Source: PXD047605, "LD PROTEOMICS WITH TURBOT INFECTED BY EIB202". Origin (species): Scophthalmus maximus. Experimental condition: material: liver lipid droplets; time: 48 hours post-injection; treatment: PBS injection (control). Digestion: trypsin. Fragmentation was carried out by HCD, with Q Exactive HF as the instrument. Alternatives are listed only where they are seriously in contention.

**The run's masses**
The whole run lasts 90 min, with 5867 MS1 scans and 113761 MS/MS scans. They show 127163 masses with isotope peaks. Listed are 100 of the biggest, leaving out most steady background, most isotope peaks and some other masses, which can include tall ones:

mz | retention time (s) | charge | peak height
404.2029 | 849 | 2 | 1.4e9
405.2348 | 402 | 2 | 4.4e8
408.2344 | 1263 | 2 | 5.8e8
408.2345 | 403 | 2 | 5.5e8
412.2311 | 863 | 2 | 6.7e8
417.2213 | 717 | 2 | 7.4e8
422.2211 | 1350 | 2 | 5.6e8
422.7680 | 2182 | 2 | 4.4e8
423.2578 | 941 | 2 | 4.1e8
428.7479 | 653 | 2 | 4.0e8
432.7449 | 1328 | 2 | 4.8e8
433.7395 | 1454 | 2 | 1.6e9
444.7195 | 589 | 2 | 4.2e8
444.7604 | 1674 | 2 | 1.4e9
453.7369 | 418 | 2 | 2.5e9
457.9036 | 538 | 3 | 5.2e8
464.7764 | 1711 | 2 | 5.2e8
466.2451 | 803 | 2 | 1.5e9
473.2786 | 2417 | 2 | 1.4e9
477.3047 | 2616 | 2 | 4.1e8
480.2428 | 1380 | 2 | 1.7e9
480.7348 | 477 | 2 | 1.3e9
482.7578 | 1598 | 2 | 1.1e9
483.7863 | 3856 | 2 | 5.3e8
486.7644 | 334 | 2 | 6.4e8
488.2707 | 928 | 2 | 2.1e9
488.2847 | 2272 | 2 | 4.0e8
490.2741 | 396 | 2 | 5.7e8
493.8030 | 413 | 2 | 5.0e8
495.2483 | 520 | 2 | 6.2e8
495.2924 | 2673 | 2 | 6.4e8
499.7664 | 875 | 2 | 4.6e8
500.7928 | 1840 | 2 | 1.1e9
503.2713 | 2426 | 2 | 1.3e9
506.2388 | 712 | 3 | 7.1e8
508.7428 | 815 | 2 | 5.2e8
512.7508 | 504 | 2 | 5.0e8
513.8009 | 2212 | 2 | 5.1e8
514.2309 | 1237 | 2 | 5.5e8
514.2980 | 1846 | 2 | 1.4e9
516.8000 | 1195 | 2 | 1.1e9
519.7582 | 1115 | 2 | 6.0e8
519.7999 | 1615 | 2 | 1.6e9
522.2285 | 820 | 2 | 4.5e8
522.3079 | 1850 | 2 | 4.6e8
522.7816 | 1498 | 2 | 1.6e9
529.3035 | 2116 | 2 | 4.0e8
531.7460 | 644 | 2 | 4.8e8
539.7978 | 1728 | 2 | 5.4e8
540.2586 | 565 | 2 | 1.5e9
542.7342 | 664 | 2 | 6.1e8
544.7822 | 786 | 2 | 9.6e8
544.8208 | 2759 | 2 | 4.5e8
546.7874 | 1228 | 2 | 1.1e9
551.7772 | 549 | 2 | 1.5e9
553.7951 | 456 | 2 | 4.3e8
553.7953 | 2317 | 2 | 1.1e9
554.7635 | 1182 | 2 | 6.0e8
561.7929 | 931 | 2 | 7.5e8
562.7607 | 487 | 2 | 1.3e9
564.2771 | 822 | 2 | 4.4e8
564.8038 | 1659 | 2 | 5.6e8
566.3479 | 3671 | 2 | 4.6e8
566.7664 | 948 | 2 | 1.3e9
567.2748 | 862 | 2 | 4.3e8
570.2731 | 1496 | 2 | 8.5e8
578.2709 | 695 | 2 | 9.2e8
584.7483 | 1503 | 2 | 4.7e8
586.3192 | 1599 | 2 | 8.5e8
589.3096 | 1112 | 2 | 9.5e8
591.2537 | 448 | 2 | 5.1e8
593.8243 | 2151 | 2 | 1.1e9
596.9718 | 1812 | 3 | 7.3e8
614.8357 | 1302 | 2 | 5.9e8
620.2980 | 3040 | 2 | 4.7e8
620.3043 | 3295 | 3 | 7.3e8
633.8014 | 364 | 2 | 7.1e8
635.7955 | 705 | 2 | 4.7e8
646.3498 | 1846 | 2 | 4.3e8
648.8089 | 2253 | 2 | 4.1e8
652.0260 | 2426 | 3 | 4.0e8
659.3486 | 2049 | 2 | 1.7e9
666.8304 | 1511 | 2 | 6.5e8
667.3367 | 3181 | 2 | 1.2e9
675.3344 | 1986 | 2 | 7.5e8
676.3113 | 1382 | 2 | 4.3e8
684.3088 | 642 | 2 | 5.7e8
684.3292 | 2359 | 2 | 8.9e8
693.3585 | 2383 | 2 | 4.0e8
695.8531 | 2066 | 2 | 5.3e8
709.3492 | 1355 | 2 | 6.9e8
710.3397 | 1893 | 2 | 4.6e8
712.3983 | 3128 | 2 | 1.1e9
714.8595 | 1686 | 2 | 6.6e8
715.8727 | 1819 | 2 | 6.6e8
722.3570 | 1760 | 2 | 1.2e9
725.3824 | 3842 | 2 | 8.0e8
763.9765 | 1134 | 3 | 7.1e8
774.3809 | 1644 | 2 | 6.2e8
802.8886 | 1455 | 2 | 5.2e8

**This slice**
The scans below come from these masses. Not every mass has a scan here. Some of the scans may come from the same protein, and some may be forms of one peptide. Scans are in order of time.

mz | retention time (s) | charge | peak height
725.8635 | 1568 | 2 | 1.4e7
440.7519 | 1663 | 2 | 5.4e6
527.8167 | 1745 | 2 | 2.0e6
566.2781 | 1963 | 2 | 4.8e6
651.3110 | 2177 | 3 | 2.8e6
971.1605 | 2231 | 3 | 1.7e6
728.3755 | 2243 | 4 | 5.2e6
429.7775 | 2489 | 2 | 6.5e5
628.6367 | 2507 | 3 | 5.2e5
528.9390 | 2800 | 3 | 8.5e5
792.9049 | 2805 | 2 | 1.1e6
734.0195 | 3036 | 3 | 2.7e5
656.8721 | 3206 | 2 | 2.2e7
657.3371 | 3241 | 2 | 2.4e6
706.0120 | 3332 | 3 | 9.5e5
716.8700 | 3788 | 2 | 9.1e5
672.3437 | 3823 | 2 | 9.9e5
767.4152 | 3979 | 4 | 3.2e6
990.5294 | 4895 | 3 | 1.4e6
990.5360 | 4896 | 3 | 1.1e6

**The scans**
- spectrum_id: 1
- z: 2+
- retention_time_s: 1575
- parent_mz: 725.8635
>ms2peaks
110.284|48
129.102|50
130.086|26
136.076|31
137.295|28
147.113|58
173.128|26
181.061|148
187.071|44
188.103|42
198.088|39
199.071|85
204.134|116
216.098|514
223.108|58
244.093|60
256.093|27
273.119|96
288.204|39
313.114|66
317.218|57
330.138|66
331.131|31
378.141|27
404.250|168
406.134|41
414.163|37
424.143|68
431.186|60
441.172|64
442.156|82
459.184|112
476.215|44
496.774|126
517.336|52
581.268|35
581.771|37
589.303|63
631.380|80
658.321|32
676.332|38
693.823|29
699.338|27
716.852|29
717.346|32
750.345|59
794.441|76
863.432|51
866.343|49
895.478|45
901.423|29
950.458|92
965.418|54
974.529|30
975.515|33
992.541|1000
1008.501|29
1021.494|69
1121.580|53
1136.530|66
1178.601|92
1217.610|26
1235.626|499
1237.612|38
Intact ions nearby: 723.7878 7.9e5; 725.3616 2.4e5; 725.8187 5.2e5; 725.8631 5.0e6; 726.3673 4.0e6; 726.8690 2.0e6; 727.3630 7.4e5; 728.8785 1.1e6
What each peak is: 992.541 y9; 216.098 b2; 1235.626 y12; 404.250 y4; 496.774 y9^2; 204.134 y2; 459.184 b5; 273.119 b3; 1178.601 y11; 199.071 b2-17; 442.156 b5-17; 631.380 y6; 794.441 y7; 330.138 b4; 313.114 b4-17; 441.172 b5-18; 431.186 a5; 244.093 internal GGE; 147.113 y1; 317.218 y3; 1121.580 y10; 517.336 y5; 129.102 y1-18; 187.071 internal GE; 476.215 internal PTYN; 188.103 a2; 198.088 b2-18; 676.332 internal PTYNIS; 975.515 y9-17; 717.346 prec-17^2; 136.076 immonium Y; 974.529 y9-18; 716.852 prec-18^2; 256.093 b3-17; 130.086 y1-17; 1217.610 y12-18
Potential peptides:
  SQGGEPTYNISLGK (0.95)
From: Profilin (LOC118318111, A0A2U9C2J2)

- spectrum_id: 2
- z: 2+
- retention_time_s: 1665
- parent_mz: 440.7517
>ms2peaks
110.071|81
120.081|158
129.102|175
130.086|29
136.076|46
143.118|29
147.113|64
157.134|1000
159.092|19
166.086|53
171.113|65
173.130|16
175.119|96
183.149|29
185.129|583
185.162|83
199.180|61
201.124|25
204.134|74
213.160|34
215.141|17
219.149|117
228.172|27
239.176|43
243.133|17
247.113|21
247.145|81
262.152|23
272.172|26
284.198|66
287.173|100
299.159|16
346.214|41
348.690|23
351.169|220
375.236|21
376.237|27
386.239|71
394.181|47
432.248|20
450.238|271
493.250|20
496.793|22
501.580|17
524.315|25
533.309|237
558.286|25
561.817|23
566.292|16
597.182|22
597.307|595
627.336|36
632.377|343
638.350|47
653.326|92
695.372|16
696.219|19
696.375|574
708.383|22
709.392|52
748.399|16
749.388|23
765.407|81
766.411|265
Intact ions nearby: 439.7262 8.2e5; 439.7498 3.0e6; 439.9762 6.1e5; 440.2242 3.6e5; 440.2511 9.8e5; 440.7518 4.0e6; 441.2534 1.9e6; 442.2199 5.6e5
What each peak is: 157.134 a2; 597.307 y5; 185.129 b2; 696.375 y6; 632.377 y6-64; 450.238 y4; 533.309 y5-64; 351.169 y3; 129.102 y1-18; 120.081 immonium F; 219.149 internal VF-28; 287.173 y3-64; 247.145 internal VF; 204.134 y2; 386.239 y4-64; 284.198 b3; 147.113 y1; 394.181 internal FVM(ox); 346.214 internal VFV; 213.160 internal LV; 130.086 y1-17; 348.690 y6^2; 247.113 internal VM(ox); 493.250 internal VFVM(ox); 299.159 y5^2
Potential peptides:
  ALVFVM(ox)GK (0.99)
From: Profilin (LOC118318111, A0A2U9C2J2)

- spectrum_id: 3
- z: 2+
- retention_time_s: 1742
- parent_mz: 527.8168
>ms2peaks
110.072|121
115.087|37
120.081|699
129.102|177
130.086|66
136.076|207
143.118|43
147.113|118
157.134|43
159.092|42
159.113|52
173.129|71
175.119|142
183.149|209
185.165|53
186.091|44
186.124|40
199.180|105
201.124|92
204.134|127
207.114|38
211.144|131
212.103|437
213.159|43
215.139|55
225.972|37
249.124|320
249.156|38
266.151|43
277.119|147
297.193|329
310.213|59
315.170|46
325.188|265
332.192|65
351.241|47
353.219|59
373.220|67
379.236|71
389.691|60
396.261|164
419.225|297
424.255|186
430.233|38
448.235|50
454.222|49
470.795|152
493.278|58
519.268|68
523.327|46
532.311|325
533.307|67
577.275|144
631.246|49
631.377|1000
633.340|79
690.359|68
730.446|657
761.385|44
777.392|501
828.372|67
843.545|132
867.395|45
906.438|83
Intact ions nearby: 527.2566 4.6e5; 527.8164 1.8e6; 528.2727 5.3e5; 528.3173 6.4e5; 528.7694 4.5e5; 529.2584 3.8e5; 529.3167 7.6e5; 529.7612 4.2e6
What each peak is: 631.377 y6; 730.446 y7; 212.103 b3; 297.193 a4; 532.311 y5; 419.225 y4; 325.188 b4; 183.149 internal PL-28; 424.255 b5; 129.102 y1-18; 396.261 a5; 470.795 y9^2; 211.144 internal PL; 204.134 y2; 147.113 y1; 201.124 internal IS; 173.129 internal IS-28; 130.086 y1-17; 332.192 y3; 310.213 internal PLV; 185.165 internal LV-28; 523.327 b6; 315.170 y3-17; 213.159 internal LV; 186.124 y2-18
Potential peptides:
  GGPLVVISQGK (0.99)
From: Putative dihydropyrimidinase-related protein 2-like (SMAX5B_015190, A0A2U9CEH4)

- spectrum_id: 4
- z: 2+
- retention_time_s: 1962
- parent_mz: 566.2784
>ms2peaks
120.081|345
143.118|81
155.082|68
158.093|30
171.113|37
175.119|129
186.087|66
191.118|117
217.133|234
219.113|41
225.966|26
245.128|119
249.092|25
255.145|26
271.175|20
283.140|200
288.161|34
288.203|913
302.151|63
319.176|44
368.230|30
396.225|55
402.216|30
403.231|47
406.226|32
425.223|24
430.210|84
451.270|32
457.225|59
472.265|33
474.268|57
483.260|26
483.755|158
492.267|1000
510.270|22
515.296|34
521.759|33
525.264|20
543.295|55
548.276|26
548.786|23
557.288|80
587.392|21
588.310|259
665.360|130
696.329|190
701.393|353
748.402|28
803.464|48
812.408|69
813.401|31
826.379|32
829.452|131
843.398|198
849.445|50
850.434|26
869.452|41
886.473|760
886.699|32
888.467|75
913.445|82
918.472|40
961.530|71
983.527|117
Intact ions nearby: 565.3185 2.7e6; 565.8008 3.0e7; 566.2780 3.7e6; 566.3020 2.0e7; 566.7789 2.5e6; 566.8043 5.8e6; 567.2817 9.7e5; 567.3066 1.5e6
What each peak is: 288.203 y2; 120.081 immonium F; 665.360 y5; 175.119 y1; 191.118 a2; 913.445 y7; 812.408 y6; 302.151 b3-18; 457.225 y7^2; 849.445 y7-64; 219.113 b2; 521.759 y8-18^2; 451.270 y3; 158.093 y1-17; 748.402 y6-64; 548.276 y4-18; 271.175 y2-17
Potential peptides:
  AFTM(ox)VDYLR (0.99)
From: Profilin (LOC118318111, A0A2U9C2J2)

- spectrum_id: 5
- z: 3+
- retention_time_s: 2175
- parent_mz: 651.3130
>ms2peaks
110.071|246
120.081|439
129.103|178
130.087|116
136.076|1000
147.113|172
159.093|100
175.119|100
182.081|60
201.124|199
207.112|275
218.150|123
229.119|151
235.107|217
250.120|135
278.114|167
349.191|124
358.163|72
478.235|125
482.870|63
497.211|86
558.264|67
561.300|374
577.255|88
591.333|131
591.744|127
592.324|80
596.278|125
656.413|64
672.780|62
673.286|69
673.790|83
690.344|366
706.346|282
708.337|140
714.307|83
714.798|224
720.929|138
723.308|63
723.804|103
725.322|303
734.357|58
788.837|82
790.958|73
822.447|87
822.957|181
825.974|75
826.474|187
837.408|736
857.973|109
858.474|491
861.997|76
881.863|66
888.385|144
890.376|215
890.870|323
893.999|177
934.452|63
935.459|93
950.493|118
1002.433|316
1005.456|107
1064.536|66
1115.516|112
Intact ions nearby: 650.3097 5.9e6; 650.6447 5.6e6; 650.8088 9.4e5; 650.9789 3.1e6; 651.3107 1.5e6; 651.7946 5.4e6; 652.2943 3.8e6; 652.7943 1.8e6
What each peak is: 136.076 immonium Y; 837.408 y7; 120.081 immonium F; 561.300 y5; 690.344 y6; 1002.433 b9; 725.322 b7; 110.071 immonium H; 201.124 internal VE-28; 229.119 internal VE; 888.385 b8; 596.278 b6; 950.493 y8; 1115.516 b10; 175.119 y1; 497.211 b5; 558.264 b10^2; 1064.536 y9
Potential peptides:
  SHNSAVEYNIFEGTEVR (0.99)
From: Putative dihydropyrimidinase-related protein 2-like (SMAX5B_015190, A0A2U9CEH4)
Further peaks fit a co-eluting peptide: NYQHHNYSHYTFADLDLEMAK/4 at m/z 650.04, with 147.113 y1; 218.150 y2; 278.114 b2; 349.191 y3; 478.235 y4; 706.346 y6; 934.452 y8

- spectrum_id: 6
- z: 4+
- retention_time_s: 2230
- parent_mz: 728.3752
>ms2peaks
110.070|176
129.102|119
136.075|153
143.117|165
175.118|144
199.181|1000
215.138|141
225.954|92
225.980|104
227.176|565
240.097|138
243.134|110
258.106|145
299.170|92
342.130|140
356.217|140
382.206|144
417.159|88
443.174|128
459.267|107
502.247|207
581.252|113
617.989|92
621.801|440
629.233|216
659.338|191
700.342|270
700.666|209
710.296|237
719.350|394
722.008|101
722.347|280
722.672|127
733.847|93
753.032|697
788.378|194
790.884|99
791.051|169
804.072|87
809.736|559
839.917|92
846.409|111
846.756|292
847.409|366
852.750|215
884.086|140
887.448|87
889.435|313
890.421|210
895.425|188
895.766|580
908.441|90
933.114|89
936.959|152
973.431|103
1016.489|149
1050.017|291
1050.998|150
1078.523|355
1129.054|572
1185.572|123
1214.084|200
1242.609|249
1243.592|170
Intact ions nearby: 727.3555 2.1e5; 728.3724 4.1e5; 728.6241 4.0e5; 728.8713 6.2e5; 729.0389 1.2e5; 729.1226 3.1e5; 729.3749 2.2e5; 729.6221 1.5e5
What each peak is: 199.181 a2; 753.032 y21^3; 895.766 y25^3 M+1; 1129.054 y21^2; 227.176 b2; 809.736 y23^3; 621.801 y11^2; 719.350 y20^3; 1078.523 y20^2; 1050.017 y19^2; 700.342 y19^3; 1242.609 y11; 1214.084 y23^2; 788.378 y7; 659.338 y6; 895.425 y25^3; 110.070 immonium H; 936.959 y17^2; 1016.489 y9; 258.106 internal EQ; 175.118 y1; 215.138 internal IT; 356.217 b3; 240.097 internal EQ-18; 1185.572 y22^2; 243.134 internal LE; 459.267 y4; 733.847 y13^2; 299.170 internal QGI; 839.917 y15^2; 908.441 y16^2; 933.114 y26^3; 887.448 y8
Potential peptides:
  ILEQGITGPEGHVLSHPEEVEAEAVNR (0.90)
From: Putative dihydropyrimidinase-related protein 2-like (SMAX5B_015190, A0A2U9CEH4)

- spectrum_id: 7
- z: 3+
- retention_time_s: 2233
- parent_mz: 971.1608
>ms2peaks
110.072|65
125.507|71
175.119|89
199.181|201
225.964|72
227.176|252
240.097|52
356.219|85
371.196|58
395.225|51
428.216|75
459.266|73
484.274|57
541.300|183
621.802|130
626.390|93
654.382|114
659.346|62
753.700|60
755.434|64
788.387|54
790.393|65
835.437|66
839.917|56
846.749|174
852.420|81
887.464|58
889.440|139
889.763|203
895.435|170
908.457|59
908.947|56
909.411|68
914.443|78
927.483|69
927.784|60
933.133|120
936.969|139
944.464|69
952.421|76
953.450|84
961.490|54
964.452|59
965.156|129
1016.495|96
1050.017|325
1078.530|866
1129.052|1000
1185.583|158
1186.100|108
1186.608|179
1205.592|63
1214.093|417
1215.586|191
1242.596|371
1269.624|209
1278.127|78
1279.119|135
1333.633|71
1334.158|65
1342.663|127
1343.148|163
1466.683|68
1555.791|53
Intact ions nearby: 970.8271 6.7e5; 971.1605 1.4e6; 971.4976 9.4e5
What each peak is: 1129.052 y21^2; 1078.530 y20^2; 1214.093 y23^2; 1242.596 y11; 1050.017 y19^2; 227.176 b2; 1269.624 y24-17^2; 199.181 a2; 1215.586 b12-17; 541.300 b5; 895.435 y25^3; 1185.583 y22^2; 936.969 y17^2; 621.802 y11^2; 965.156 prec-17^3; 1342.663 y25^2; 933.133 y26^3; 654.382 b6; 1016.495 y9; 626.390 a6; 175.119 y1; 356.219 b3; 852.420 y24^3; 1278.127 y24^2; 428.216 internal LEQG; 459.266 y4; 1333.633 y25-18^2; 1466.683 y13; 1334.158 y25-17^2; 110.072 immonium H; 790.393 y14^2; 755.434 b7; 1205.592 y23-17^2; 659.346 y6; 908.457 y16^2; 887.464 y8; 484.274 b4; 839.917 y15^2; 788.387 y7
Potential peptides:
  ILEQGITGPEGHVLSHPEEVEAEAVNR as its M+1 isotope (0.99)
From: Putative dihydropyrimidinase-related protein 2-like (SMAX5B_015190, A0A2U9CEH4)

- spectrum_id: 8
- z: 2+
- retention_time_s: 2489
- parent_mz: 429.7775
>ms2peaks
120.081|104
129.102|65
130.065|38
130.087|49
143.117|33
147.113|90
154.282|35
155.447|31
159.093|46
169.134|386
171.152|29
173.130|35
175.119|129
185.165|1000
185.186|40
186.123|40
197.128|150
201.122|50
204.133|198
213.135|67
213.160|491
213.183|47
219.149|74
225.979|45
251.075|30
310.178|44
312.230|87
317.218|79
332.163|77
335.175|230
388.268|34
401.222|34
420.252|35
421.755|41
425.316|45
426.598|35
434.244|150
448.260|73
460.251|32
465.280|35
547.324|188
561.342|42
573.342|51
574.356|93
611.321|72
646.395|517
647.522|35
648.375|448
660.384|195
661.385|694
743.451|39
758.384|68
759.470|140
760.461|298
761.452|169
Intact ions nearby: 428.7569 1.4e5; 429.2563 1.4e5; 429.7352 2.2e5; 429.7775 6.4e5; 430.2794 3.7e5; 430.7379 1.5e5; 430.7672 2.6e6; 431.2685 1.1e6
What each peak is: 185.165 a2; 646.395 y6; 213.160 b2; 335.175 y3; 204.133 y2; 547.324 y5; 434.244 y4; 759.470 y7; 147.113 y1; 312.230 b3; 129.102 y1-18; 130.087 y1-17; 425.316 b4; 186.123 y2-18; 401.222 internal LVMG
Potential peptides:
  VLVLVMGK (0.99)
From: a variant or close relative of Profilin (LOC118318111, A0A2U9C2J2)

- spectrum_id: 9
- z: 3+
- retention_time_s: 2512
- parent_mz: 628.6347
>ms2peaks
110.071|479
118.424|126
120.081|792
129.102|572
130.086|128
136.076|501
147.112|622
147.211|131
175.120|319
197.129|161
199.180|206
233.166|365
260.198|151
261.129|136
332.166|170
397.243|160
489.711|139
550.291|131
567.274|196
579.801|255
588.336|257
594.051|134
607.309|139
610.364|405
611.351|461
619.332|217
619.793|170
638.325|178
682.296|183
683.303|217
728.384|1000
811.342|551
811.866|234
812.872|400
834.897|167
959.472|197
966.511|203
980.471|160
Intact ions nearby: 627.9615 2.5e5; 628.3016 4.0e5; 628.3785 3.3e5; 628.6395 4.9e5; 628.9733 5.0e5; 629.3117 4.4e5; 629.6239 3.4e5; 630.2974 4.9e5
What each peak is: none
Potential peptides: none found

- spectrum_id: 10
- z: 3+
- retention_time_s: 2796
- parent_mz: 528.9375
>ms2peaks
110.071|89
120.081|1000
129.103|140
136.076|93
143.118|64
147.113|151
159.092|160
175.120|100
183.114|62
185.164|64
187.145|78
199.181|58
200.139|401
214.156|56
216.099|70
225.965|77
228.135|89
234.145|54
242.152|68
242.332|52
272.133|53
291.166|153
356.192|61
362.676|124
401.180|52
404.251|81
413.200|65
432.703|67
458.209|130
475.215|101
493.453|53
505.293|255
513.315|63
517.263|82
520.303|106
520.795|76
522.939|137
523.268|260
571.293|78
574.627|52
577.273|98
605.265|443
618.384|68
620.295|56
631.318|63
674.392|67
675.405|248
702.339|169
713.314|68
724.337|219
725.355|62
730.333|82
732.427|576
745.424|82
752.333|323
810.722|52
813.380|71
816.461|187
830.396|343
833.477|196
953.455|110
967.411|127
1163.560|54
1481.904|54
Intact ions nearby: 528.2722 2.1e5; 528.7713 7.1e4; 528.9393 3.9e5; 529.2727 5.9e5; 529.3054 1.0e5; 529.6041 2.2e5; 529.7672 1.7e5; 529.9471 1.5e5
What each peak is: 120.081 immonium F; 732.427 y8; 605.265 b5; 752.333 b6; 523.268 prec-17^3; 505.293 y5; 675.405 y7; 724.337 a6; 833.477 y9; 816.461 y9-17; 291.166 y3; 147.113 y1; 129.103 y1-18; 522.939 prec-18^3; 967.411 b9; 475.215 b9-18^2; 577.273 a5; 228.135 internal GGL; 404.251 y4; 216.099 internal TGG; 618.384 y6; 1163.560 b11-18; 234.145 y2; 272.133 b2; 401.180 b3
Potential peptides:
  DREGFFTGGLTLGSK (0.99)
From: Profilin (LOC118318111, A0A2U9C2J2)

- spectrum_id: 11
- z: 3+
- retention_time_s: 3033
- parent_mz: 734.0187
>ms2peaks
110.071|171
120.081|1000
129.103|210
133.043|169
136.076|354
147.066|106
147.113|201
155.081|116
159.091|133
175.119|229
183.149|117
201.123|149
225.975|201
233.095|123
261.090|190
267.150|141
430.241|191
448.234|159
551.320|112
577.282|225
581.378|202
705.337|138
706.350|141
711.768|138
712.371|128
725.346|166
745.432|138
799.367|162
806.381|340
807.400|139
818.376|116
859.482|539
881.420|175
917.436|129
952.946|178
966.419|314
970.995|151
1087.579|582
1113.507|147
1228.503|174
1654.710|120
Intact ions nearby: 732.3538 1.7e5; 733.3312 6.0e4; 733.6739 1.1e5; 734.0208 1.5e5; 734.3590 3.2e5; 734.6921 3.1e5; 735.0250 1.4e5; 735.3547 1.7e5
What each peak is: 120.081 immonium F; 1087.579 b9; 859.482 b7; 136.076 immonium Y; 806.381 y6; 966.419 y7; 175.119 y1; 577.282 y4; 581.378 b5; 430.241 b7^2; 1228.503 y9; 133.043 immonium C(cam); 448.234 y3; 705.337 y5
Potential peptides:
  LRPLTYDIDFC(cam)TQEC(cam)LR (0.90)
From: Nucleoside diphosphate-linked moiety X motif 6 (NUDT6, A0A8D3A5E9)

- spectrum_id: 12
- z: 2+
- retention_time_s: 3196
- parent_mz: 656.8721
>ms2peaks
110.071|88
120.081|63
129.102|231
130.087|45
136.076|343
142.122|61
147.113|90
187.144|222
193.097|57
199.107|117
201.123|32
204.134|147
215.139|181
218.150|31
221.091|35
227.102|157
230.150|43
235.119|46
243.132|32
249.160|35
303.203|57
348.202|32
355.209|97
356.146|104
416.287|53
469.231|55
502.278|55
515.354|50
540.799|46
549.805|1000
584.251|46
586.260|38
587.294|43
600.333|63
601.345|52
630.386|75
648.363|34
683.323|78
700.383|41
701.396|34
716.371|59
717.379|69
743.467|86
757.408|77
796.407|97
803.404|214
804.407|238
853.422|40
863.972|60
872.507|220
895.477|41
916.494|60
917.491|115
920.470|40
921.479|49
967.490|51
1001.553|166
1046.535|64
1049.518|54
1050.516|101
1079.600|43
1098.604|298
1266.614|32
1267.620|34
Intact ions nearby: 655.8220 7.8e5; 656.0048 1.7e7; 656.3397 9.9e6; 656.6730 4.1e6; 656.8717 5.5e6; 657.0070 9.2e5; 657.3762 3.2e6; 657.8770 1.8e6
What each peak is: 549.805 y10^2; 1098.604 y10; 129.102 y1-18; 187.144 a2; 872.507 y8; 215.139 b2; 1001.553 y9; 227.102 internal PE; 204.134 y2; 199.107 internal TP; 356.146 internal PEE; 147.113 y1; 743.467 y7; 683.323 internal PEEIDV; 630.386 y6; 600.333 y11^2; 303.203 y3; 469.231 internal PEEI; 416.287 y4; 515.354 y5; 540.799 y10-18^2; 130.087 y1-17; 648.363 prec-17^2; 243.132 internal EI
Potential peptides:
  ITPEEIDVLVGK (0.99)
From: Profilin (LOC118318111, A0A2U9C2J2)
Further peaks fit a co-eluting peptide: TKEDLLGYEISDVFHAK/3 at m/z 655.67, with 218.150 y2; 230.150 b2; 355.209 y3; 502.278 y4; 601.345 y5; 700.383 b6; 716.371 y6; 757.408 b7; 803.404 y7; 916.494 y8; 920.470 b8; 1049.518 b9

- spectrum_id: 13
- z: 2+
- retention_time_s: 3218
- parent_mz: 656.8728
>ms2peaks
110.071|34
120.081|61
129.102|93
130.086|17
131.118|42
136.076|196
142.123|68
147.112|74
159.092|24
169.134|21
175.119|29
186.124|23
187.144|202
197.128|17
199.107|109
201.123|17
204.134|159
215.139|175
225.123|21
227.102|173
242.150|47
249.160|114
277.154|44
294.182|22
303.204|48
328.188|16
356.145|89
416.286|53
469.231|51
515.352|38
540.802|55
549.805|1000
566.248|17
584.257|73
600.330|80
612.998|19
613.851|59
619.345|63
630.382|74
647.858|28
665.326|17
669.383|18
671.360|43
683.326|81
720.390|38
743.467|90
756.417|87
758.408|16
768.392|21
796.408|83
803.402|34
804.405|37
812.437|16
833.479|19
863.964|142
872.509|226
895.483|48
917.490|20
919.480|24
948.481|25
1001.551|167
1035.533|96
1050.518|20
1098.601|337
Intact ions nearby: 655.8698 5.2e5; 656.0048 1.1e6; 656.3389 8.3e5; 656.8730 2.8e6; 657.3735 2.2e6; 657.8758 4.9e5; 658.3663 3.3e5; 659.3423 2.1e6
Same precursor as scan 12 and at about the same time. Shared peaks include that scan's y5, y6, y7, y8, y9, y10, y10^2 and y11^2.
What each peak is: 549.805 y10^2; 1098.601 y10; 872.509 y8; 187.144 a2; 215.139 b2; 227.102 internal PE; 1001.551 y9; 204.134 y2; 199.107 internal TP; 129.102 y1-18; 743.467 y7; 356.145 internal PEE; 683.326 internal PEEIDV; 600.330 y11^2; 147.112 y1; 630.382 y6; 584.257 internal PEEID; 540.802 y10-18^2; 416.286 y4; 469.231 internal PEEI; 303.204 y3; 515.352 y5; 186.124 y2-18; 294.182 b3-18; 197.128 b2-18; 130.086 y1-17; 328.188 internal IDV
Potential peptides:
  ITPEEIDVLVGK (0.99)
From: Profilin (LOC118318111, A0A2U9C2J2)

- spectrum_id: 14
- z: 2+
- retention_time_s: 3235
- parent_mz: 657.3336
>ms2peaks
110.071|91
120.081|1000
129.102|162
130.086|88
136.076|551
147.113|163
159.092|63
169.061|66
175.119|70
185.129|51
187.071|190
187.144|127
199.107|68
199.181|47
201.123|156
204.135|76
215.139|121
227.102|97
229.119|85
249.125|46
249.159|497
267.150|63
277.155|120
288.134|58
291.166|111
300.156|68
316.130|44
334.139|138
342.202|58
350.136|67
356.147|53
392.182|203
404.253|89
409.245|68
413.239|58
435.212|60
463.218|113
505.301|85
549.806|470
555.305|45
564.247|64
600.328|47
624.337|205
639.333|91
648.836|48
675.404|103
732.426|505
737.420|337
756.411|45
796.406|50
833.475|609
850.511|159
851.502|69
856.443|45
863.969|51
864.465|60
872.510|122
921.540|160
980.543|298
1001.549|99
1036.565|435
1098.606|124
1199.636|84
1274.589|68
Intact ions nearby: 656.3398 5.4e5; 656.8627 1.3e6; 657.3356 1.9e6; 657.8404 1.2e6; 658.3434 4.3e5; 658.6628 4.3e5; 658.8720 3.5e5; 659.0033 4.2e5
Relative to scan 10, the neutral mass is about 271.14 Da lighter. Recurring here: scan 10's y1, y3, y4, y5, y7, y8 and y9.
What each peak is: 120.081 immonium F; 833.475 y9; 732.426 y8; 980.543 y10; 187.071 b2; 147.113 y1; 129.102 y1-18; 334.139 b3; 291.166 y3; 675.404 y7; 404.253 y4; 130.086 y1-17; 505.301 y5; 169.061 b2-18; 564.247 b5-18; 555.305 y11-18^2; 316.130 b3-18
Potential peptides:
  EGFFTGGLTLGSK (0.90)
From: Profilin (LOC118318111, A0A2U9C2J2)

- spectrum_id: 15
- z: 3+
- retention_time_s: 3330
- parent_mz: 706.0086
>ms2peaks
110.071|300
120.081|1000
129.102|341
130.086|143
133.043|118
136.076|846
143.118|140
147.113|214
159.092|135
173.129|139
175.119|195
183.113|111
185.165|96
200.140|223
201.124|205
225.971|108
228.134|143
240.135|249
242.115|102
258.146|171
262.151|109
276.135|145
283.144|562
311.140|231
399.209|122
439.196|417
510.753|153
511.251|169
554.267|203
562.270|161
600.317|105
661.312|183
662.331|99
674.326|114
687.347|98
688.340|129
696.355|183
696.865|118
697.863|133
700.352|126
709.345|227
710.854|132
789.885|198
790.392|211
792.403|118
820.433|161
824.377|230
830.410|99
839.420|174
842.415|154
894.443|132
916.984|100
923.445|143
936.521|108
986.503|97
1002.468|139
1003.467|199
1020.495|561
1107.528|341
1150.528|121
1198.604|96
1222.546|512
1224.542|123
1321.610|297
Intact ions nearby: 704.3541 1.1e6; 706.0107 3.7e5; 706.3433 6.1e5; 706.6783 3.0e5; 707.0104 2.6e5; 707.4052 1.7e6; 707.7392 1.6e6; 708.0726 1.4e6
What each peak is: 120.081 immonium F; 136.076 immonium Y; 283.144 a2; 1020.495 y8; 1222.546 y10; 439.196 b3; 1107.528 y9; 110.071 immonium H; 1321.610 y11; 240.135 internal VGT-18; 311.140 b2; 824.377 y6; 709.345 y5; 200.140 internal QV-28; 790.392 y14^2 M+1; 201.124 internal TV; 554.267 y9^2; 1003.467 y8-17; 789.885 y14^2; 175.119 y1; 661.312 y11^2; 839.420 y15^2; 258.146 internal VGT; 511.251 y8^2 M+1; 562.270 y4; 510.753 y8^2; 276.135 internal FQ; 228.134 internal QV; 923.445 y7; 173.129 internal TV-28; 1002.468 y8-18; 894.443 y16-18^2; 710.854 y12^2; 399.209 y3; 183.113 internal TV-18; 262.151 y2; 830.410 y15-18^2
Potential peptides:
  YFQVGTVVDSPVDFYHSR (0.99)
From: Deoxynucleotidyltransferase, terminal, interacting protein 2 (dnttip2, A0A8D3A2D4)

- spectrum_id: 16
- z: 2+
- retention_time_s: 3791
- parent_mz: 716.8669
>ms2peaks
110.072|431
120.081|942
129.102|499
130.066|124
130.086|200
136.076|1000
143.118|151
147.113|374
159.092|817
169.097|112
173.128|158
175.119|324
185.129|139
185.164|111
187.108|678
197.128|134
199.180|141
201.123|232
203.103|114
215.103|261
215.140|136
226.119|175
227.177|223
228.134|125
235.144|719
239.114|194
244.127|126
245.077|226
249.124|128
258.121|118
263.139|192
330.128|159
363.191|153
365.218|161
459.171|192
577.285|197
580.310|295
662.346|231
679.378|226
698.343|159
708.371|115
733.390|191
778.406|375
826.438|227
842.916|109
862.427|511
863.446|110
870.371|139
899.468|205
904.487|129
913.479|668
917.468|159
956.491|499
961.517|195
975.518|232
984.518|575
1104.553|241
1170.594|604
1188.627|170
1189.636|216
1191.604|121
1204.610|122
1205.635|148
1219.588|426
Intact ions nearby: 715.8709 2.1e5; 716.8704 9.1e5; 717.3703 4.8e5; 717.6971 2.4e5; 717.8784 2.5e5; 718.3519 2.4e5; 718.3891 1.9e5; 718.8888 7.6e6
What each peak is: 136.076 immonium Y; 120.081 immonium F; 159.092 immonium W; 235.144 a2; 913.479 y9; 1170.594 y11; 984.518 y10; 129.102 y1-18; 147.113 y1; 580.310 y6; 201.123 y2-17; 662.346 y7-17; 679.378 y7; 130.086 y1-17; 577.285 y11-17^2; 263.139 b2; 365.218 y3; 249.124 internal TF
Potential peptides:
  YVWASFVGGTFAK (0.99)
From: Profilin (LOC118318111, A0A2U9C2J2)
Further peaks fit a co-eluting peptide: DVDEIEAWISEK/2 at m/z 717.34, with 215.103 b2; 330.128 b3; 459.171 b4; 733.390 y6; 862.427 y7; 975.518 y8; 1104.553 y9; 1219.588 y10

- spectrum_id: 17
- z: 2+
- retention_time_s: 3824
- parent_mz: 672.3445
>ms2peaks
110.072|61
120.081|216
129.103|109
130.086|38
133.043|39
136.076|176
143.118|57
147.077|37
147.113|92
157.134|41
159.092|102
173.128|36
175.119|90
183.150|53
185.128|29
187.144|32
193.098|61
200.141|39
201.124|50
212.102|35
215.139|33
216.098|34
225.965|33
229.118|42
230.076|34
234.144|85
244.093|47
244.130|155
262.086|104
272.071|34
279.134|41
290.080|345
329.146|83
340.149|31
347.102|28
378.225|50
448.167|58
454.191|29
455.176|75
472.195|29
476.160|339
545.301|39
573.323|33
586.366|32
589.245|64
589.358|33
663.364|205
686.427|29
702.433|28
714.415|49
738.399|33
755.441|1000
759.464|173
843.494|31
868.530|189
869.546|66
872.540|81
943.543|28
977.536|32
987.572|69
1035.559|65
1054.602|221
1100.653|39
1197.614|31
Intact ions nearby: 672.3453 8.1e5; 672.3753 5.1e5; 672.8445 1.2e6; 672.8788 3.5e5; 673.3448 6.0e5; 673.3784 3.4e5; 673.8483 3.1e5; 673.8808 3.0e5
What each peak is: 755.441 y7; 290.080 b2; 476.160 b3; 1054.602 y9; 868.530 y8; 262.086 a2; 159.092 immonium W; 175.119 y1; 589.245 b4; 448.167 a3; 378.225 y7^2; 157.134 internal LA-28; 133.043 a1; 545.301 y5; 272.071 b2-18; 185.128 internal LA
Potential peptides:
  C(cam)EWLPLGELAR (0.99)
From: Nucleoside diphosphate-linked moiety X motif 6 (NUDT6, A0A8D3A5E9)
Further peaks fit a co-eluting peptide: QDLDLGLELISK/2 at m/z 672.37, with 147.113 y1; 234.144 y2; 244.093 b2; 589.358 y5; 759.464 y7; 872.540 y8; 987.572 y9; 1100.653 y10

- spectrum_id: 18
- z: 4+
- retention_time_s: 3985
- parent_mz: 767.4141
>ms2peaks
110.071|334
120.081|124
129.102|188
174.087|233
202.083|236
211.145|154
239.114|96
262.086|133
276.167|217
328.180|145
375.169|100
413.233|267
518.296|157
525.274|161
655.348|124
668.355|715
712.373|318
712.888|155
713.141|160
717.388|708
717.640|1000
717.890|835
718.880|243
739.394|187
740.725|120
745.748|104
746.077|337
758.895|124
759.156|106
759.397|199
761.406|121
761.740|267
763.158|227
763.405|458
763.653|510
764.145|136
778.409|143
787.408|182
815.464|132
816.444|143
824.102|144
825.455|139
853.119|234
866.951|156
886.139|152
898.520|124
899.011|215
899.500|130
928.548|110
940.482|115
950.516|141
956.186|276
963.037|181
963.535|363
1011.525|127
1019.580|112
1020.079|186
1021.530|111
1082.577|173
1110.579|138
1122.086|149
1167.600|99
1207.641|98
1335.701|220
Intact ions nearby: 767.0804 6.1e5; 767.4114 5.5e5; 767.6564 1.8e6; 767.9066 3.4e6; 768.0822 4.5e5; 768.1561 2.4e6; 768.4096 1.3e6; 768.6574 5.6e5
What each peak is: none
Potential peptides: unidentified

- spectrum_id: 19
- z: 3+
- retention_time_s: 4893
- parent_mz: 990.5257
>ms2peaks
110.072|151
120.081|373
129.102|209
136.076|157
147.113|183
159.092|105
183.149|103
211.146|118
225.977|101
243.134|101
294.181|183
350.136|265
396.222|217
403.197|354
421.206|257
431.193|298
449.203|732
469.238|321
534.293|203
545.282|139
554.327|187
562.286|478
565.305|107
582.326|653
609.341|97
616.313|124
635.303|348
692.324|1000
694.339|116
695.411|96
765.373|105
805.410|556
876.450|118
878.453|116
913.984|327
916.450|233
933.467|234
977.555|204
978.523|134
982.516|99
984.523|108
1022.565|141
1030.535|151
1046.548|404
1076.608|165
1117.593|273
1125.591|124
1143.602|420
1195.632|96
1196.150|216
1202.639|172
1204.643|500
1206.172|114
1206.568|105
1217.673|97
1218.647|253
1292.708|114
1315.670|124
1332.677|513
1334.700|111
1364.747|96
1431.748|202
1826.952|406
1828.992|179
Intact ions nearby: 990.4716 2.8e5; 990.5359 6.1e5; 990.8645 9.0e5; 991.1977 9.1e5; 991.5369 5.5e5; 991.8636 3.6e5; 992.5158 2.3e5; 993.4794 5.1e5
What each peak is: 692.324 y6; 449.203 b4; 582.326 internal PGSINI; 805.410 y7; 1332.677 y12; 1204.643 y23^2; 562.286 b5; 1143.602 b11; 1826.952 y17; 1046.548 y9; 120.081 immonium F; 635.303 y5; 913.984 y17^2; 469.238 internal PGSIN; 431.193 b4-18; 1117.593 y10; 350.136 b3; 421.206 a4; 933.467 y8; 396.222 internal PLGQ; 129.102 y1-18; 534.293 a5; 1431.748 y13; 294.181 y2; 147.113 y1; 136.076 immonium Y; 1125.591 b11-18; 211.146 internal IP; 984.523 prec-18^3; 183.149 internal IP-28; 1195.632 y23-18^2
Potential peptides:
  EYGVIPGSINIPLGQVNTALQLGPDEFK (0.99)
From: Rhodanese domain-containing protein (F2P81_001556, A0A6A4TEJ8)

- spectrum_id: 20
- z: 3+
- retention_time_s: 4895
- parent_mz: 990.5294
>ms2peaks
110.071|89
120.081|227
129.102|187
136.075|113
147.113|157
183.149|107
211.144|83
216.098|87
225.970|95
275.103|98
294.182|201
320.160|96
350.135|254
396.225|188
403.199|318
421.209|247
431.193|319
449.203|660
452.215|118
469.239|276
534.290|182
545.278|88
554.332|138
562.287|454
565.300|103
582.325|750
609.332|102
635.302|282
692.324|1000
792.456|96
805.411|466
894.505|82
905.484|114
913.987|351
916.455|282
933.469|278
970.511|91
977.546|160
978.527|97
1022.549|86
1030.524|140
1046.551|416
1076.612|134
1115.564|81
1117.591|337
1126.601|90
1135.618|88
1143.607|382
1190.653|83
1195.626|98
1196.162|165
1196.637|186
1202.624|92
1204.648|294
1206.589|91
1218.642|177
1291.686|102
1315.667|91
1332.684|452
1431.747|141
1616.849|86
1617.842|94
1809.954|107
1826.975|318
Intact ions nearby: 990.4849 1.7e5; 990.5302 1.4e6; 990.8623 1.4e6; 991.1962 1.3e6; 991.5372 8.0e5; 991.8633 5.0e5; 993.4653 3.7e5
Same precursor as scan 19 and at about the same time. Recurring here: scan 19's y8, y9, y10, y12, y13, y17, y17^2 and y23^2.
What each peak is: 692.324 y6; 582.325 internal PGSINI; 449.203 b4; 805.411 y7; 562.287 b5; 1332.684 y12; 1046.551 y9; 1143.607 b11; 913.987 y17^2; 1117.591 y10; 431.193 b4-18; 1826.975 y17; 1204.648 y23^2; 635.302 y5; 916.455 y8-17; 933.469 y8; 469.239 internal PGSIN; 350.135 b3; 421.209 a4; 120.081 immonium F; 294.182 y2; 396.225 internal PLGQ; 129.102 y1-18; 534.290 a5; 1218.642 y11; 147.113 y1; 1431.747 y13; 1030.524 b10; 905.484 y17-17^2; 136.075 immonium Y; 183.149 internal IP-28; 1809.954 y17-17; 609.332 internal PLGQVN; 275.103 b2-18; 1195.626 y23-18^2; 320.160 internal YGV; 1617.842 y15 M+1; 1315.667 y12-17; 216.098 internal NT; 1616.849 y15; 211.144 internal IP
Potential peptides:
  EYGVIPGSINIPLGQVNTALQLGPDEFK (0.99)
From: Rhodanese domain-containing protein (F2P81_001556, A0A6A4TEJ8)

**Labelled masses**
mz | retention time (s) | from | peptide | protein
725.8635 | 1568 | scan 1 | SQGGEPTYNISLGK | Profilin (A0A2U9C2J2)
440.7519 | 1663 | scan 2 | ALVFVM(ox)GK | Profilin (A0A2U9C2J2)
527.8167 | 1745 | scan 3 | GGPLVVISQGK | Putative dihydropyrimidinase-related protein 2-like (A0A2U9CEH4)
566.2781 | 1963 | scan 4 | AFTM(ox)VDYLR | Profilin (A0A2U9C2J2)
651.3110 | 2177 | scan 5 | SHNSAVEYNIFEGTEVR | Putative dihydropyrimidinase-related protein 2-like (A0A2U9CEH4)
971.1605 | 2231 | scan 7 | ILEQGITGPEGHVLSHPEEVEAEAVNR as its M+1 isotope | Putative dihydropyrimidinase-related protein 2-like (A0A2U9CEH4)
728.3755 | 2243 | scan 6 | ILEQGITGPEGHVLSHPEEVEAEAVNR | Putative dihydropyrimidinase-related protein 2-like (A0A2U9CEH4)
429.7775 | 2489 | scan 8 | VLVLVMGK | a variant or close relative of Profilin (A0A2U9C2J2)
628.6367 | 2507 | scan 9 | unlabelled | -
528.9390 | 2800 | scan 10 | DREGFFTGGLTLGSK | Profilin (A0A2U9C2J2)
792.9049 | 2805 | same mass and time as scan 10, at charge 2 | DREGFFTGGLTLGSK | Profilin (A0A2U9C2J2)
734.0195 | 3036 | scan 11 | LRPLTYDIDFC(cam)TQEC(cam)LR | NUDT6
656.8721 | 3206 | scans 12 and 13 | ITPEEIDVLVGK | Profilin (A0A2U9C2J2)
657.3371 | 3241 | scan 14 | EGFFTGGLTLGSK | Profilin (A0A2U9C2J2)
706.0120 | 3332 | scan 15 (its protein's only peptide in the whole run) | YFQVGTVVDSPVDFYHSR | dnttip2 (rests on one peptide)
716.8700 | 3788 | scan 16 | YVWASFVGGTFAK | Profilin (A0A2U9C2J2)
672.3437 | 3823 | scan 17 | C(cam)EWLPLGELAR | NUDT6
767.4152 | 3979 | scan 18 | unlabelled | -
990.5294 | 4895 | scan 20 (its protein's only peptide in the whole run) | EYGVIPGSINIPLGQVNTALQLGPDEFK | Rhodanese domain-containing protein (A0A6A4TEJ8) (rests on one peptide)
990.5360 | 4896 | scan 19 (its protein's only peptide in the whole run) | EYGVIPGSINIPLGQVNTALQLGPDEFK | Rhodanese domain-containing protein (A0A6A4TEJ8) (rests on one peptide)

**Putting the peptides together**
- Scans 1, 2, 4, 8, 10, 12, 13, 14 and 16: 8 peptides of Profilin (LOC118318111, A0A2U9C2J2) or of its close relatives.
- Scans 3, 5, 6 and 7: 3 peptides of Putative dihydropyrimidinase-related protein 2-like (SMAX5B_015190, A0A2U9CEH4). These scans cover residues 321-347 and 533-560 of its 681 residues.
- Scans 11 and 17: 2 peptides of Nucleoside diphosphate-linked moiety X motif 6 (NUDT6, A0A8D3A5E9). These scans cover residues 236-263 of its 325 residues.